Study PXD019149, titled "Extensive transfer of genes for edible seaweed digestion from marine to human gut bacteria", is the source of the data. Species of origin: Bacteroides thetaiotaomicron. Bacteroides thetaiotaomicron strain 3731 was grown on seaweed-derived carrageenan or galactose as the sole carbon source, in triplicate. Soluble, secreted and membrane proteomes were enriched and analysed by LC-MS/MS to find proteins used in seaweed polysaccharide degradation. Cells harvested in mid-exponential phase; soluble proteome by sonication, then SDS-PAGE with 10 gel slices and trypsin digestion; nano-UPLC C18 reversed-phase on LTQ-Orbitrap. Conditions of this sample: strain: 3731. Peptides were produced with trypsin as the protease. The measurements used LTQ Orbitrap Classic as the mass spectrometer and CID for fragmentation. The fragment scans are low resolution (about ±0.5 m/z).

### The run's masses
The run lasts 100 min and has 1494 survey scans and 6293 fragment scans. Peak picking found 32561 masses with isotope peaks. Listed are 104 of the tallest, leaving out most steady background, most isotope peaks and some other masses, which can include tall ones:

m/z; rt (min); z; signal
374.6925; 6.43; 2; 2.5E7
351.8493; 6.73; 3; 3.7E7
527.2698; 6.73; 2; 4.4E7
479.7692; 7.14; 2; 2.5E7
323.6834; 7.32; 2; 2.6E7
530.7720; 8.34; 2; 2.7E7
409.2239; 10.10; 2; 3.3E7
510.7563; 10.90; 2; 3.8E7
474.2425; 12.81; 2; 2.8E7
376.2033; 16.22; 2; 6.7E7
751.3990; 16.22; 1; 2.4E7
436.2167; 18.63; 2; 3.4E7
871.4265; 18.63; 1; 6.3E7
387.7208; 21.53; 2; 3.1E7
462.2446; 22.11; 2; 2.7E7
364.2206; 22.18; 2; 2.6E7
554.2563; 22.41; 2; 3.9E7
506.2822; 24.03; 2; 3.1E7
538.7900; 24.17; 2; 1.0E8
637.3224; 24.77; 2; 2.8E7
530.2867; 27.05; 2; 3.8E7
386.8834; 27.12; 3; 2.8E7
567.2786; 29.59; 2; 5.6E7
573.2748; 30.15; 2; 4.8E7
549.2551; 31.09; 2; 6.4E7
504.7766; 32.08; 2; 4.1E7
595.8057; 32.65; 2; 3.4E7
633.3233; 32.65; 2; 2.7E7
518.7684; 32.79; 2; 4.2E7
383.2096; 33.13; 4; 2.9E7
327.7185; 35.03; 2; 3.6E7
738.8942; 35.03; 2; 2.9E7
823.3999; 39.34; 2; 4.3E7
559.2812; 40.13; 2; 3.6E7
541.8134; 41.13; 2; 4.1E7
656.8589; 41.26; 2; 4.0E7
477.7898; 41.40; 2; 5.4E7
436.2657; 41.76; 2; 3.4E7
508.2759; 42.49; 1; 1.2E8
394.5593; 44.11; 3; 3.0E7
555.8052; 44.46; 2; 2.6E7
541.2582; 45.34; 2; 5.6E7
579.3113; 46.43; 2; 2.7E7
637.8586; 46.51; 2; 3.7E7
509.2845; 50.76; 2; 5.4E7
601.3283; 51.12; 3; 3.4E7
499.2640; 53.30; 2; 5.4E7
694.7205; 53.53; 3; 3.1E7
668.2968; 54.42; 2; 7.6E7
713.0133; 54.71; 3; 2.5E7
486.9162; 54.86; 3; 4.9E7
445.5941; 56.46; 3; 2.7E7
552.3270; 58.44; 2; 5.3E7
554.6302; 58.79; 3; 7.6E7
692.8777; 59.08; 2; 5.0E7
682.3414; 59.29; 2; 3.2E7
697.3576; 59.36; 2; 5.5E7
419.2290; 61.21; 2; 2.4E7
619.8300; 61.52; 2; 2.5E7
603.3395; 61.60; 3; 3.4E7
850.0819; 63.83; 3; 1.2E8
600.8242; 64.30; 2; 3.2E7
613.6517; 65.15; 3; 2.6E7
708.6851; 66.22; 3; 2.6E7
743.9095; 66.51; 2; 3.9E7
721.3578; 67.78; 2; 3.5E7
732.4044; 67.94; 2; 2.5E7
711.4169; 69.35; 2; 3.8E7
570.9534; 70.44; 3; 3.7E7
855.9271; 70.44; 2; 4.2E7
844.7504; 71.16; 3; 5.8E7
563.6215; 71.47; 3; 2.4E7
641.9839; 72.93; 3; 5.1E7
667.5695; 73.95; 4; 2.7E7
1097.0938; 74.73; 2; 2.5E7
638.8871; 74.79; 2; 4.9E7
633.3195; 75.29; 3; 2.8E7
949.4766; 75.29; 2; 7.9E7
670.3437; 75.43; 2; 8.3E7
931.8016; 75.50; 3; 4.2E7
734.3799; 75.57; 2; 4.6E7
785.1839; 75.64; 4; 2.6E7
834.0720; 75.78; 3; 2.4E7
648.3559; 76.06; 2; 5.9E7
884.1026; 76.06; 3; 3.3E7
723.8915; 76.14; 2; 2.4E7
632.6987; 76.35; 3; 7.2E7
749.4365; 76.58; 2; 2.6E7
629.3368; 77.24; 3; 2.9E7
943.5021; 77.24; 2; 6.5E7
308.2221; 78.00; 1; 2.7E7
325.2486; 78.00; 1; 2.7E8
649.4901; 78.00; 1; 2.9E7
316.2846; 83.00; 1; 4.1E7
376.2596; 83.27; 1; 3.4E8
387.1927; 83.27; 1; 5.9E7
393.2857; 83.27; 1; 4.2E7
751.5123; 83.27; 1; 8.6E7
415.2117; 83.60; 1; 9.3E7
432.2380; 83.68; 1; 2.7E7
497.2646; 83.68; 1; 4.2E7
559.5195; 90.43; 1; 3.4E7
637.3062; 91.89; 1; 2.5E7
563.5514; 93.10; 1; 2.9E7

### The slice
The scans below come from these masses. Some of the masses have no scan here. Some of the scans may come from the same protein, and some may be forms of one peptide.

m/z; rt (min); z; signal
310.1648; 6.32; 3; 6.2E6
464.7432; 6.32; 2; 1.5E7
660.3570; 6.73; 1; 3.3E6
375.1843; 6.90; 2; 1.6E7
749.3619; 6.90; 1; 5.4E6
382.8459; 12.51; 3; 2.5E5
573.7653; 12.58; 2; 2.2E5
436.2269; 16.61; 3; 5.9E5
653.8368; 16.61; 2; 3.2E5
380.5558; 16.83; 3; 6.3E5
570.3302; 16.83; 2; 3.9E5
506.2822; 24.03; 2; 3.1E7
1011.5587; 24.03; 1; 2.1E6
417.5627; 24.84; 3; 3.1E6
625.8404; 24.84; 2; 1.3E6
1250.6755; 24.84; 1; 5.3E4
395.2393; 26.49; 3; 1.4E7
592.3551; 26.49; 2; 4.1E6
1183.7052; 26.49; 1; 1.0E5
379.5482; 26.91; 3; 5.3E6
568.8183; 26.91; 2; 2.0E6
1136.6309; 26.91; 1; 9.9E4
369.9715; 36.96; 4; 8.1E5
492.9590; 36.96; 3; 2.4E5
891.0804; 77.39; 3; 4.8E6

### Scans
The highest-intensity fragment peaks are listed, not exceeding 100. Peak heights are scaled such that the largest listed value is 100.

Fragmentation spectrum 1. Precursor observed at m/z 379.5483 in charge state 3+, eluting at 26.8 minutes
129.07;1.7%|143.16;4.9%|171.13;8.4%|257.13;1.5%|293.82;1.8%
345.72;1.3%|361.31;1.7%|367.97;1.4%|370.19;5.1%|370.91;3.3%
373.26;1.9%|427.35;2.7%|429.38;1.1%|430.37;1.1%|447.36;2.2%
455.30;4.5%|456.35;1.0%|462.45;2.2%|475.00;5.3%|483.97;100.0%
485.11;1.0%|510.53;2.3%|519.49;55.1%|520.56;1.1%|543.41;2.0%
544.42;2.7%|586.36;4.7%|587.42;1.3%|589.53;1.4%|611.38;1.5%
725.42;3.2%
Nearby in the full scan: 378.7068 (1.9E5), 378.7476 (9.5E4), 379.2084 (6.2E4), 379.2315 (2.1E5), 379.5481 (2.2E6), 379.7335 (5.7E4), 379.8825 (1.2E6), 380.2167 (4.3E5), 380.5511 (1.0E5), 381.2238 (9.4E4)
Peptide call: VALKYDSVNK, 0.99
Matched peaks:
a2+ 143.16
b2+ 171.13
y7++ 427.35
y4+ 447.36
y8-H2O++ 475.00
y8++ 483.97
y9-H2O++ 510.53
y9++ 519.49
y5-H2O+ 544.42
y6+ 725.42

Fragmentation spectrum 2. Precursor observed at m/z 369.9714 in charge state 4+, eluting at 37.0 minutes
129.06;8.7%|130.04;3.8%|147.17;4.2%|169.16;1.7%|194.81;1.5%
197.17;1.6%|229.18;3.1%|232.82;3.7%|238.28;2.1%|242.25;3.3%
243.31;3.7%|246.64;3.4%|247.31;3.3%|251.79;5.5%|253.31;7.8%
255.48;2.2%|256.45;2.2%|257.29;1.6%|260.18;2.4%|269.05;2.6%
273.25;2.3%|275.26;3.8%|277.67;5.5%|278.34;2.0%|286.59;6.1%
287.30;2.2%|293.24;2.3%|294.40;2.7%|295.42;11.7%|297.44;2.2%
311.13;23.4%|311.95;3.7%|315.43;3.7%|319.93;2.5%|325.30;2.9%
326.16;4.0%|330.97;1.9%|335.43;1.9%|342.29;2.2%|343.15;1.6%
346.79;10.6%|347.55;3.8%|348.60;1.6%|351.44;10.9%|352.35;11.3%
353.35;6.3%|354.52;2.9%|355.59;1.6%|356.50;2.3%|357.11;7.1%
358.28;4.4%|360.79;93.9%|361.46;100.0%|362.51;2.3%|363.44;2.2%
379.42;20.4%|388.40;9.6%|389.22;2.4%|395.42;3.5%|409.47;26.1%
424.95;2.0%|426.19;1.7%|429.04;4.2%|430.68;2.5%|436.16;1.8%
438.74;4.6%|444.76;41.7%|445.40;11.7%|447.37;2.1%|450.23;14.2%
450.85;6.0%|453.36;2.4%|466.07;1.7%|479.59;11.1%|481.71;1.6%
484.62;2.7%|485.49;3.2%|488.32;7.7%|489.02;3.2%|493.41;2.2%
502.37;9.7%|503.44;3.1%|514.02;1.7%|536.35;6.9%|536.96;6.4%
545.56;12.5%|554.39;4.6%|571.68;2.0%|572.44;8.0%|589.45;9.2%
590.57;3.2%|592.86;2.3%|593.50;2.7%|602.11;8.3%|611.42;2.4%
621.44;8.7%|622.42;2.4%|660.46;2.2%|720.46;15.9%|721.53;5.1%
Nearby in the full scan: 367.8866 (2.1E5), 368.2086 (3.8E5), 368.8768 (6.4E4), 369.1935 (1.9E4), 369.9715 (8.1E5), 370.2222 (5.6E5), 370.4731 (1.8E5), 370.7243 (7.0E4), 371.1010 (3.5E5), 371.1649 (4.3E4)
Peptide call: HRVVEVPASNLKK, 0.99
Matched peaks:
y1+ 147.17
y2+ 275.26
y5++ 295.42
b6++ 360.79
y7++ 379.42
y3+ 388.40
y3+ isotope 389.22
b7++ 409.47
b8++ 444.76
y4+ 502.37
y4+ isotope 503.44
b10++ 545.56
y5-NH3+ 572.44
y5+ 589.45
y5+ isotope 590.57
b11++ 602.11
b5+ 621.44
b5+ isotope 622.42
y6+ 660.46
b6+ 720.46
b6+ isotope 721.53

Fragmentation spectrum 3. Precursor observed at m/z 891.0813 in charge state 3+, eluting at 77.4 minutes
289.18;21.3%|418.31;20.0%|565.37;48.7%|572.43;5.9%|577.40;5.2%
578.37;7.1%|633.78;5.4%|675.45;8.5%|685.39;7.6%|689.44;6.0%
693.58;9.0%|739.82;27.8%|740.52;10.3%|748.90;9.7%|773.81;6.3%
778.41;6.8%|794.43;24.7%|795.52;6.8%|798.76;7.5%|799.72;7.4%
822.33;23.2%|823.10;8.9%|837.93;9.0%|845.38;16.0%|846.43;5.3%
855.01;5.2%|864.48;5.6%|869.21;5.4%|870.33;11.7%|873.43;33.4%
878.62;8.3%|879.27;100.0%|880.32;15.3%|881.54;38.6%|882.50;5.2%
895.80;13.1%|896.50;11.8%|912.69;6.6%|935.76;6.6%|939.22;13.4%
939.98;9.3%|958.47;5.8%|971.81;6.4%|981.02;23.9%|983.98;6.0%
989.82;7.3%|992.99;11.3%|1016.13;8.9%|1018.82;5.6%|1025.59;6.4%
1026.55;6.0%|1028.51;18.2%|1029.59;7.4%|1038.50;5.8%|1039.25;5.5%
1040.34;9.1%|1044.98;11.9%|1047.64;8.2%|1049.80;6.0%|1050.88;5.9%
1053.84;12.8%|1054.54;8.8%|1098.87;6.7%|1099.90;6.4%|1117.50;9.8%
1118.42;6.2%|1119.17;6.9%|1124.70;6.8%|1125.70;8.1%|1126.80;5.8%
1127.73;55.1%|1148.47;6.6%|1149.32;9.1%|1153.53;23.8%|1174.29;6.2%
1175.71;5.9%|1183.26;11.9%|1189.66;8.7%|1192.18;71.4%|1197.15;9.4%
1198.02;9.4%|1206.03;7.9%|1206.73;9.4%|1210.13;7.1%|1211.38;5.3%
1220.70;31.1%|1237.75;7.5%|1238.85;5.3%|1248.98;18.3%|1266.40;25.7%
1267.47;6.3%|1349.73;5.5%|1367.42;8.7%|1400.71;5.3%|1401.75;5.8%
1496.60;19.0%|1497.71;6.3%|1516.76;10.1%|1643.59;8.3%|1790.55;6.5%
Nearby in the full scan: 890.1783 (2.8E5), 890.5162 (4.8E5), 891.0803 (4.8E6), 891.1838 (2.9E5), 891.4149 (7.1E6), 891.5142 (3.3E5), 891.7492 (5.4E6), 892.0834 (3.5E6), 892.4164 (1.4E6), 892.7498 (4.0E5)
Peptide call: FISTEEADM[Oxidation]ILTEFFSTQFEGGR, 0.99
Matched peaks:
y3+ 289.18
y4+ 418.31
y5+ 565.37
b5+ 578.37
b11++ 633.78
b12-H2O++ or y6-H2O+ 675.45
b6-H2O+ 689.44
y6+ 693.58
b13-H2O++ 739.82
b13++ 748.90
b7+ 778.41
y7+ 794.43
y7+ isotope 795.52
b14++ 822.33
y8-NH3+ 864.48
y8+ 881.54
y8+ isotope 882.50
b15++ 895.80
b17-H2O++ 981.02
y9+ 1028.51
y9+ isotope 1029.59
b9+ 1040.34
b18-H2O++ 1044.98
y18++ 1047.64
b18++ 1053.84
b19++ 1127.73
b10+ 1153.53
y10+ 1175.71
b20-H2O++ 1183.26
b20++ 1192.18
y21-H2O++ 1197.15
y21++ 1206.03
b21++ 1220.70
b22++ 1248.98
b11+ 1266.40
b11+ isotope 1267.47
b12-H2O+ 1349.73
b12+ 1367.42
b13+ 1496.60
b13+ isotope 1497.71
b14+ 1643.59

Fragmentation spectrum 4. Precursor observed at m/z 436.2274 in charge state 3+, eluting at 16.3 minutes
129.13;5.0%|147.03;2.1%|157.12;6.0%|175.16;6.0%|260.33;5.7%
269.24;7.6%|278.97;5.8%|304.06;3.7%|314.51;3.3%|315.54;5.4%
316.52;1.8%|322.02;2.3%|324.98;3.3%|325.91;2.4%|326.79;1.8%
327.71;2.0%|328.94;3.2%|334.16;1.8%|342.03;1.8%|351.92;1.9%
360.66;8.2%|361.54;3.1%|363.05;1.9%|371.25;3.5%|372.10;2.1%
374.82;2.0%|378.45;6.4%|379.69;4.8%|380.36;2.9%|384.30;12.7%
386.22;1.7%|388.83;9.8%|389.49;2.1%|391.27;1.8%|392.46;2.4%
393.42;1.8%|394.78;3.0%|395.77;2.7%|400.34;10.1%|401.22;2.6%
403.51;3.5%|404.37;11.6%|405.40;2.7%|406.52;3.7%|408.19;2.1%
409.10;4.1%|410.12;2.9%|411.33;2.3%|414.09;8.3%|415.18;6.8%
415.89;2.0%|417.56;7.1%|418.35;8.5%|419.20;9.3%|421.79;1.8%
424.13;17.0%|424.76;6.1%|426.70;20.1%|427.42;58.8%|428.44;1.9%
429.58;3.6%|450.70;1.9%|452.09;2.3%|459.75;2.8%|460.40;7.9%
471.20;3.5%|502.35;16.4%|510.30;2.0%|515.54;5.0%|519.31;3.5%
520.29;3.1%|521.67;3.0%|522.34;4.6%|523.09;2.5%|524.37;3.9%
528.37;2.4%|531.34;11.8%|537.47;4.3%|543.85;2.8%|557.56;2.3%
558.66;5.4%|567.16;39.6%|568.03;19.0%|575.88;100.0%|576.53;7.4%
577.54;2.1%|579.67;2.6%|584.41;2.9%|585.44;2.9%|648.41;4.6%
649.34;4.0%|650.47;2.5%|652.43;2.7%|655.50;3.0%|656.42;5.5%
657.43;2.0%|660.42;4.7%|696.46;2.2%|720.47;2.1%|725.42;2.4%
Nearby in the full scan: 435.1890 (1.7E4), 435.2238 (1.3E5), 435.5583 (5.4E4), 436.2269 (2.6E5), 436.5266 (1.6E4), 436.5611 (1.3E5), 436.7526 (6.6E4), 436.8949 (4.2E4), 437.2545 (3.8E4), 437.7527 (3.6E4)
Peptide call: GVM[Oxidation]TNKEAAELK, 0.99
Matched peaks:
b2+ 157.12
b3+ 304.06
y10+++ 384.30
b7++ 388.83
b8++ 424.13
y9++ 502.35
b5+ 519.31
y5+ 531.34
y10++ 575.88
y6+ 660.42

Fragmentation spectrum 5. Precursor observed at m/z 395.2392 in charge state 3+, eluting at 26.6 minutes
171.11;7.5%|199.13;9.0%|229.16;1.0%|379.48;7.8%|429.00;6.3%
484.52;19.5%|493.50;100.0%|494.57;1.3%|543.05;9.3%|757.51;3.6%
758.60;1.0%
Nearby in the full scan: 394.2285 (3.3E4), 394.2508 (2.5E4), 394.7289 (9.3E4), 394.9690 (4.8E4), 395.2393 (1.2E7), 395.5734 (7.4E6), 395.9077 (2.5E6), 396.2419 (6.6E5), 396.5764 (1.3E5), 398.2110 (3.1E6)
Peptide call: VVEVPASNLKK, 0.90
Matched peaks:
a2+ 171.11
b2+ 199.13
y7++ 379.48
y8++ 429.00
y9-H2O++ 484.52
y9++ 493.50
y10++ 543.05
y7+ 757.51
y7+ isotope 758.60

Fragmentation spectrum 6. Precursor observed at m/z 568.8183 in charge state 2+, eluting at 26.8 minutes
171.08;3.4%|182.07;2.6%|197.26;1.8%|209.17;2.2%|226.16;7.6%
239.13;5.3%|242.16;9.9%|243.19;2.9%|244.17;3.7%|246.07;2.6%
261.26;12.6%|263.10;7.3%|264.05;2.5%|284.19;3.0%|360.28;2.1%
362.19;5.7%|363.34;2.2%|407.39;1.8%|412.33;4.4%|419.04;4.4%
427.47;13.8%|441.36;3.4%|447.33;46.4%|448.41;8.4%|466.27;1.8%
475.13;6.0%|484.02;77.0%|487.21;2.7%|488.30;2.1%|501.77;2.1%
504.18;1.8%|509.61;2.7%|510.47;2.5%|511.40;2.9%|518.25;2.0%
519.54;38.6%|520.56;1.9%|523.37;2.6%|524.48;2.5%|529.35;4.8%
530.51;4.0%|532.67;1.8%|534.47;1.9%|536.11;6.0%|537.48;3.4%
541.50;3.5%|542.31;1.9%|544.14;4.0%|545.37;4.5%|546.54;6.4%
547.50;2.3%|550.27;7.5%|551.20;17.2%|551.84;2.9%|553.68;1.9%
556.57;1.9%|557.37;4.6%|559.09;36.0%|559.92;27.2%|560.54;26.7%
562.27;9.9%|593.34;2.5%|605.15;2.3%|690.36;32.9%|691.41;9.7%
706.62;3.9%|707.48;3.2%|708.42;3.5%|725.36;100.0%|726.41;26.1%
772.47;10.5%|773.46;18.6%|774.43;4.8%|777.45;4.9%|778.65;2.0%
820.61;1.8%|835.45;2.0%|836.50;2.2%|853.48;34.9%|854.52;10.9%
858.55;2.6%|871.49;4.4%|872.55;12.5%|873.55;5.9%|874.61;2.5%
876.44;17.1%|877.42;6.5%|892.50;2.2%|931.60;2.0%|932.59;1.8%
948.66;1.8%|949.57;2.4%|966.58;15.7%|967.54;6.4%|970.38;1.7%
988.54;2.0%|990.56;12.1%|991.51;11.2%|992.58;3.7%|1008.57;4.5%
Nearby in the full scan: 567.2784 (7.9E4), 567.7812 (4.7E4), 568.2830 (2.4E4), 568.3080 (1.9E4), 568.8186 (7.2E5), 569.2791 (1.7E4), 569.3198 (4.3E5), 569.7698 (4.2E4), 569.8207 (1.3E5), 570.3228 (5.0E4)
The same neutral mass as scan 1, at another charge and at about the same time. Recurring here: scan 1's b2+, y4+, y6+, y7++, y8++ and y9++.
Peptide call: VALKYDSVNK, 0.99
Matched peaks:
b2+ 171.08
y2-NH3+ 244.17
y2+ 261.26
b3+ 284.19
y3+ 360.28
b4+ 412.33
y7++ 427.47
y4+ 447.33
y4+ isotope 448.41
y8++ 484.02
y9++ 519.54
y5-NH3+ 545.37
b5-H2O+ 557.37
y5+ 562.27
b6+ 690.36
b6+ isotope 691.41
y6-NH3+ 708.42
y6+ 725.36
y6+ isotope 726.41
b7+ 777.45
b7+ isotope 778.65
y7-NH3+ 836.50
y7+ 853.48
y7+ isotope 854.52
b8-H2O+ 858.55
b8+ 876.44
b8+ isotope 877.42
y8-NH3+ 949.57
y8+ 966.58
y8+ isotope 967.54
b9+ 990.56

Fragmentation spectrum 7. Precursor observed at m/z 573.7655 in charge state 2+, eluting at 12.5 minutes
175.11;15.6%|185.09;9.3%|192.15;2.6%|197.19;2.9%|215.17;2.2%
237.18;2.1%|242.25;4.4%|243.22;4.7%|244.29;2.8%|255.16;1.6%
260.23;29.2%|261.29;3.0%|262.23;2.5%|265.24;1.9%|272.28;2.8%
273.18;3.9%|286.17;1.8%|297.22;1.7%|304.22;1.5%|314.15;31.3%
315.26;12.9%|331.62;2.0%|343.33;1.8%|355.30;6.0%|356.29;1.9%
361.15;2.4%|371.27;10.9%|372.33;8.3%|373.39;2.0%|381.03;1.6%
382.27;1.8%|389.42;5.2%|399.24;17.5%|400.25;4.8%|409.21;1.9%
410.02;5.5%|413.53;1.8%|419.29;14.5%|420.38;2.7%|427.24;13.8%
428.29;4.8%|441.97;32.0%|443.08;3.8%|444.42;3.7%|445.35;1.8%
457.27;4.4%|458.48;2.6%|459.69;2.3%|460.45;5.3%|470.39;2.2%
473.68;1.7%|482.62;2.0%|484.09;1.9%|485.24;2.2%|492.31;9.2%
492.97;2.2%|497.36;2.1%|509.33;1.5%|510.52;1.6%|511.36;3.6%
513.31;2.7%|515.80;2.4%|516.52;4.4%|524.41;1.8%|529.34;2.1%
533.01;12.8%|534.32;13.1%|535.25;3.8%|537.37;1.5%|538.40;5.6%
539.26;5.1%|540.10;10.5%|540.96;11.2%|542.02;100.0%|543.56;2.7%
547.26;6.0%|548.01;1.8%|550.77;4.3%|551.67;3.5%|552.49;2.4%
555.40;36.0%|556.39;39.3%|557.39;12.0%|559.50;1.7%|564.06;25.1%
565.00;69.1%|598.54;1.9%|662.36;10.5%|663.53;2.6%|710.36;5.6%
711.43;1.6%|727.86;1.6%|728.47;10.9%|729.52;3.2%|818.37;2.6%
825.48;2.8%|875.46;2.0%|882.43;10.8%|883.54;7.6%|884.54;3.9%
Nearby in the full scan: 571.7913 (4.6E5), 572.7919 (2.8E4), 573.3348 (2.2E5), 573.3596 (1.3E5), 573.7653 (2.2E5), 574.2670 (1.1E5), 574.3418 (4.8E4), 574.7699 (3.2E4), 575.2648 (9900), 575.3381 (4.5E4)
Peptide call: YTGYKDM[Oxidation]PR, 0.99
Matched peaks:
y1+ 175.11
a2+ 237.18
y2+ 272.28
y3+ 419.29
y3+ isotope 420.38
y7++ 441.97
a4+ 457.27
b4+ 485.24
y8++ 492.31
y4+ 534.32
y4+ isotope 535.25
precursor-H2O++ 565.00
y5+ 662.36
y5+ isotope 663.53
b6-H2O+ 710.36
b6+ 728.47
b6+ isotope 729.52
y6+ 825.48
b7+ 875.46
y7+ 882.43
y7+ isotope 883.54

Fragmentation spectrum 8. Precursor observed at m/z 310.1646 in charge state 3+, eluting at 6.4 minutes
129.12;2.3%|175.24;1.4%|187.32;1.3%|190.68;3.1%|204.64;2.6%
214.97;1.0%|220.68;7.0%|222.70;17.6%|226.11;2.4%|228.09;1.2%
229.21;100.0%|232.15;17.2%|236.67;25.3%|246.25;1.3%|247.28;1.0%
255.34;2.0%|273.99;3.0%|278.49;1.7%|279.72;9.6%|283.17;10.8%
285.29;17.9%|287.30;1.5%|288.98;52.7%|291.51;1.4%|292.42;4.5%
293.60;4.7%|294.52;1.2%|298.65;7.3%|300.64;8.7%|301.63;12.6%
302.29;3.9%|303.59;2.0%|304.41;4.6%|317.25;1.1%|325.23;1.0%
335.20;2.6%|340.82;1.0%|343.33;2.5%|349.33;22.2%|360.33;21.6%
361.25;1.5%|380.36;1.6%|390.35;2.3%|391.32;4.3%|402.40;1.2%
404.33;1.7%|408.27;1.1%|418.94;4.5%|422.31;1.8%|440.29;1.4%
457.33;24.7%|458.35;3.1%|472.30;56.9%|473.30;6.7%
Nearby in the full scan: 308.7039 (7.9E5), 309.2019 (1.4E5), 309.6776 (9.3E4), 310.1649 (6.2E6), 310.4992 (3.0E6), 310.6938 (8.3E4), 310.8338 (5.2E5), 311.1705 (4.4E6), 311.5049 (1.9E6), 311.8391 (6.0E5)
Peptide call: M[Oxidation]RPAPQGR, 0.99
Matched peaks:
y4++ 229.21
y2+ 232.15
b4++ 236.67
b5++ 285.29
b6++ 349.33
y3+ 360.33
y3+ isotope 361.25
y7++ 391.32
y4+ 457.33
y4+ isotope 458.35
b4+ 472.30
b4+ isotope 473.30

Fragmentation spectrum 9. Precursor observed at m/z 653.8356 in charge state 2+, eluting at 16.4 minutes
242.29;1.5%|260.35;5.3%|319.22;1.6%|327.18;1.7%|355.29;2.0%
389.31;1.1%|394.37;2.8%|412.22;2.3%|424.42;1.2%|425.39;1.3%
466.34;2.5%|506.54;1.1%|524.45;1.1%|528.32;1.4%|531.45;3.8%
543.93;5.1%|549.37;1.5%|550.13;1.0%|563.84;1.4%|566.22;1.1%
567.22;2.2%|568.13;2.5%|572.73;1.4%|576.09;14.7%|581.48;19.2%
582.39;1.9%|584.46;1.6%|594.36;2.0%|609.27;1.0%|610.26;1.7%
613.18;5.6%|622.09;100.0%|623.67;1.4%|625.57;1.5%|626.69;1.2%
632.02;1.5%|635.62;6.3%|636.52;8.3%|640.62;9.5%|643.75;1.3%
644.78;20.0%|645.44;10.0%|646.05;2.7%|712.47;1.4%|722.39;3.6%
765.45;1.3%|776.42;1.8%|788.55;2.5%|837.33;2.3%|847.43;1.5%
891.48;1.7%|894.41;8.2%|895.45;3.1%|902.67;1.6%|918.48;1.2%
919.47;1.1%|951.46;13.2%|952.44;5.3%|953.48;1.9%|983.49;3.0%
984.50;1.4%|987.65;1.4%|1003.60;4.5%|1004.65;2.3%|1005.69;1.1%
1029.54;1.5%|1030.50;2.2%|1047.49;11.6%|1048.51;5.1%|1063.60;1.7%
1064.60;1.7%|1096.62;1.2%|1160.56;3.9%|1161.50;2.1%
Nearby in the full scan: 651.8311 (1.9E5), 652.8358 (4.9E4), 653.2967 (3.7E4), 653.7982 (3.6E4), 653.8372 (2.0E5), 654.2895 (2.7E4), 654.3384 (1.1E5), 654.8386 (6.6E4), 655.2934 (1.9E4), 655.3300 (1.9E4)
Peptide call: GVM[Oxidation]TNKEAAELK, 0.99
Matched peaks:
y2+ 260.35
y5+ 531.45
y10++ 576.09
precursor-H2O++ 644.78
y7+ 788.55
y9+ 1003.60
y9+ isotope 1004.65
b10-NH3+ 1030.50
b10+ 1047.49
b10+ isotope 1048.51
b11+ 1160.56
b11+ isotope 1161.50

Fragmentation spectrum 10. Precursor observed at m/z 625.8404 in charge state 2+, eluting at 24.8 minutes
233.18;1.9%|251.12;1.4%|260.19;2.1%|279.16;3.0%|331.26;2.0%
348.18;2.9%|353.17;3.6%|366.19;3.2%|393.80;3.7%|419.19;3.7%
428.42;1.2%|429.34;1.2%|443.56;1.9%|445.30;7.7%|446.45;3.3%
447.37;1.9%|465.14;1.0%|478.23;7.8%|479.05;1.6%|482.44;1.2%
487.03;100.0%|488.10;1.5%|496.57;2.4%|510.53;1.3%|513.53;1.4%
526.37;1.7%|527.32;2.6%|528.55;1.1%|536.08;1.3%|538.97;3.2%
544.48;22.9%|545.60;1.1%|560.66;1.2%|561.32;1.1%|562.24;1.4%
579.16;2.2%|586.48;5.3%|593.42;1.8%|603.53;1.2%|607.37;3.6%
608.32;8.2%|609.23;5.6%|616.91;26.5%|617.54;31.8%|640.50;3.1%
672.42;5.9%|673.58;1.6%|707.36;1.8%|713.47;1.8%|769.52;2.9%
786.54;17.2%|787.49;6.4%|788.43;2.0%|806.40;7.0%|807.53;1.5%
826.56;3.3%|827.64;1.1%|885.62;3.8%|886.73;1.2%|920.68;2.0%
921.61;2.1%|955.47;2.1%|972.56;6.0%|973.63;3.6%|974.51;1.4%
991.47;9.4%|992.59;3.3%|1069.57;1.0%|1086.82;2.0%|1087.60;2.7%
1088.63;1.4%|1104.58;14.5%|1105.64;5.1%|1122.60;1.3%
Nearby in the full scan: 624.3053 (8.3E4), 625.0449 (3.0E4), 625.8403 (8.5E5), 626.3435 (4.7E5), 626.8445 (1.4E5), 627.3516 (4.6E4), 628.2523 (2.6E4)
Peptide call: YDSVNKVNAIK, 0.99
Matched peaks:
y2+ 260.19
b2+ 279.16
y3+ 331.26
b3-H2O+ 348.18
b3+ 366.19
y7++ 393.80
y4+ 445.30
y9++ 487.03
y5-NH3+ 527.32
y10++ or y5+ 544.48
b5+ 579.16
precursor-H2O++ 616.91
y6+ 672.42
y6+ isotope 673.58
y7-NH3+ 769.52
y7+ 786.54
y7+ isotope 787.49
b7+ 806.40
b7+ isotope 807.53
y8+ 885.62
y8+ isotope 886.73
y9-NH3+ 955.47
y9+ 972.56
y9+ isotope 973.63
b9+ 991.47
b9+ isotope 992.59
b10+ 1104.58
b10+ isotope 1105.64

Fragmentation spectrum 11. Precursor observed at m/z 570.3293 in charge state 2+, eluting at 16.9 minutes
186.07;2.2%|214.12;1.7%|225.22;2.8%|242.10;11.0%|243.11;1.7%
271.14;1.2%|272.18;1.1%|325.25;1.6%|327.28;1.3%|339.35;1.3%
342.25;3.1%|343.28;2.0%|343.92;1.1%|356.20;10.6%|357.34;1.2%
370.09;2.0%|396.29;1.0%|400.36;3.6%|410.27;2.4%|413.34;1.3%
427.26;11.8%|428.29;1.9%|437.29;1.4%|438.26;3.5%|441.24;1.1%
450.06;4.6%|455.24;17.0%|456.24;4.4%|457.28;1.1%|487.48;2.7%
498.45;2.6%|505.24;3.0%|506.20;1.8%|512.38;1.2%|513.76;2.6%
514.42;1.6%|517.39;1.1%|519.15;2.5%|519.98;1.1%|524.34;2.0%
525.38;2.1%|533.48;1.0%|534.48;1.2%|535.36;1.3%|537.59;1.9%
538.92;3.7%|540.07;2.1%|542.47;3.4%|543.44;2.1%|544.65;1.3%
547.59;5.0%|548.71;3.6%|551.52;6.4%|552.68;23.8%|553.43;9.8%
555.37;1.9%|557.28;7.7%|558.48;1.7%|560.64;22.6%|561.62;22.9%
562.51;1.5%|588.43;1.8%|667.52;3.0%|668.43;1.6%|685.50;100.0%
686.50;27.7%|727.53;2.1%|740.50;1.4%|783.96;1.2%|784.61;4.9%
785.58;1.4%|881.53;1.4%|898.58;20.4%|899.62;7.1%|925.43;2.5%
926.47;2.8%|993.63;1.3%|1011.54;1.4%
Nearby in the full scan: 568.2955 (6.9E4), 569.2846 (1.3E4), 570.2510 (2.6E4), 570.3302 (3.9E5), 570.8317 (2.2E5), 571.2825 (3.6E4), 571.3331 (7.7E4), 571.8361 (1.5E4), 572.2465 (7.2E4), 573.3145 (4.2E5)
Peptide call: LQNVPTSPRK, 0.99
Matched peaks:
b2-NH3+ 225.22
b2+ 242.10
b3+ 356.20
b3+ isotope 357.34
y3+ 400.36
a4+ 427.26
b4-NH3+ 438.26
y8++ 450.06
b4+ 455.24
b4+ isotope 456.24
y4+ 487.48
b5+ 552.68
precursor-H2O++ 561.62
y6-H2O+ 667.52
y6+ 685.50
y6+ isotope 686.50
y7+ 784.61
y7+ isotope 785.58
y8+ 898.58
y8+ isotope 899.62

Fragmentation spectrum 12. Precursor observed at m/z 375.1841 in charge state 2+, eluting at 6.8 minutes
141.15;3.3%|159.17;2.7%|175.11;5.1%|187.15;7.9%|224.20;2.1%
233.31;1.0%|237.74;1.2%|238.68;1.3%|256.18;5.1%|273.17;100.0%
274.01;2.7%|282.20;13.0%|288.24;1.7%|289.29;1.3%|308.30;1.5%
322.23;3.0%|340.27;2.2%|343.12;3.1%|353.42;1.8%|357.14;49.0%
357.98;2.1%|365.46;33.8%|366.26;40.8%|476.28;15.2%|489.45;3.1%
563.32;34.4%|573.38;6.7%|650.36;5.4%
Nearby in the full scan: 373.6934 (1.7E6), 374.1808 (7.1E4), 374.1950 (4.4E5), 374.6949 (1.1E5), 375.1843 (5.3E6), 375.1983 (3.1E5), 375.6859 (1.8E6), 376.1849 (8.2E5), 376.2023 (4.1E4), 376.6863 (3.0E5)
Peptide call: VSSPGM[Oxidation]R, 0.85; alternatively none of these, 0.15
Matched peaks:
a2+ 159.17
y1+ 175.11
b2+ 187.15
b3-H2O+ 256.18
y5-H2O++ 273.17
y5++ 282.20
y2+ 322.23
precursor-H2O++ 366.26
y4+ 476.28
y5+ 563.32
y6+ 650.36

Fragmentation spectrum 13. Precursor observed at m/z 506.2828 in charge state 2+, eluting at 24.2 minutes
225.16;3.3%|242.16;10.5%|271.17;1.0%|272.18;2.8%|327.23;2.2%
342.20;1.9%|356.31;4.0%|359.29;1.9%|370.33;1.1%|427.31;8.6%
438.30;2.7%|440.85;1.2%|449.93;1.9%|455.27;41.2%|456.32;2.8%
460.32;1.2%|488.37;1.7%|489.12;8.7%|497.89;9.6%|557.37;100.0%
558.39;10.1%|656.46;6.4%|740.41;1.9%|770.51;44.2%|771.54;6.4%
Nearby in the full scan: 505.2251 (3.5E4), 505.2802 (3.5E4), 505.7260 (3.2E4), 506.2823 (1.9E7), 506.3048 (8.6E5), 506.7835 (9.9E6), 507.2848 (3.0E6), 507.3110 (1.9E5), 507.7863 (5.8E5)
Against scan 11, the neutral mass is about 128.09 Da lighter. Recurring here: scan 11's b2+, b3+ and b4+. Shifted by that mass: scan 11's y3+ to 272.18 (y2+ here), y4+ to 359.29 (y3+ here), y6+ to 557.37 (y5+ here), y7+ to 656.46 (y6+ here), y8+ to 770.51 (y7+ here).
Peptide call: LQNVPTSPR, 0.99
Matched peaks:
b2-NH3+ 225.16
b2+ 242.16
y2+ 272.18
b3+ 356.31
y3+ 359.29
a4+ 427.31
b4-NH3+ 438.30
b4+ 455.27
b4+ isotope 456.32
y5+ 557.37
y5+ isotope 558.39
y6+ 656.46
y7+ 770.51
y7+ isotope 771.54

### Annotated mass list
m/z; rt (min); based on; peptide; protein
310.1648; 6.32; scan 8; M[Oxidation]RPAPQGR; rplV
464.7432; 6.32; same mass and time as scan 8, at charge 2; M[Oxidation]RPAPQGR; rplV
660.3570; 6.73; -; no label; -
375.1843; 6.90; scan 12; VSSPGM[Oxidation]R; rpsH
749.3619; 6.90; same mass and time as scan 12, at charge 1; VSSPGM[Oxidation]R; rpsH
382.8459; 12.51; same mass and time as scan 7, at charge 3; YTGYKDM[Oxidation]PR; rpsH
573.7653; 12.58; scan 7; YTGYKDM[Oxidation]PR; rpsH
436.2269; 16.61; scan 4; GVM[Oxidation]TNKEAAELK; rpsH
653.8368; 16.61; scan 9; GVM[Oxidation]TNKEAAELK; rpsH
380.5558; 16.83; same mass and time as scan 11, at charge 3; LQNVPTSPRK; rplV
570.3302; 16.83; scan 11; LQNVPTSPRK; rplV
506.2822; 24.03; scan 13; LQNVPTSPR; rplV
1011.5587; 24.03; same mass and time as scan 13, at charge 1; LQNVPTSPR; rplV
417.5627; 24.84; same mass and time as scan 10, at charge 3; YDSVNKVNAIK; rpsH
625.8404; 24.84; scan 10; YDSVNKVNAIK; rpsH
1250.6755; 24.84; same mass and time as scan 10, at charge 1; YDSVNKVNAIK; rpsH
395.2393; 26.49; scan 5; VVEVPASNLKK; rpsH
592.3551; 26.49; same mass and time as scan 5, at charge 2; VVEVPASNLKK; rpsH
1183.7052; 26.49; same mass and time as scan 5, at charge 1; VVEVPASNLKK; rpsH
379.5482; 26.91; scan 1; VALKYDSVNK; rpsH
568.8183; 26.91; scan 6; VALKYDSVNK; rpsH
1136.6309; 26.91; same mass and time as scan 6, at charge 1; VALKYDSVNK; rpsH
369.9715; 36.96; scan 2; HRVVEVPASNLKK; rpsH
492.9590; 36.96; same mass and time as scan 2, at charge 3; HRVVEVPASNLKK; rpsH
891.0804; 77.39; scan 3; FISTEEADM[Oxidation]ILTEFFSTQFEGGR; rpiB

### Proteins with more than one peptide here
- Scans 1, 2, 4, 5, 6, 7, 9, 10 and 12: 7 peptides of Small ribosomal subunit protein uS8 (rpsH, Q8A490). These scans cover residues 20-32, 60-74, 79-85, 87-95 and 110-121 of its 131 residues.
- Scans 8, 11 and 13: 3 peptides of Large ribosomal subunit protein uL22 (rplV, Q8A481). These scans cover residues 24-33 and 104-111 of its 136 residues.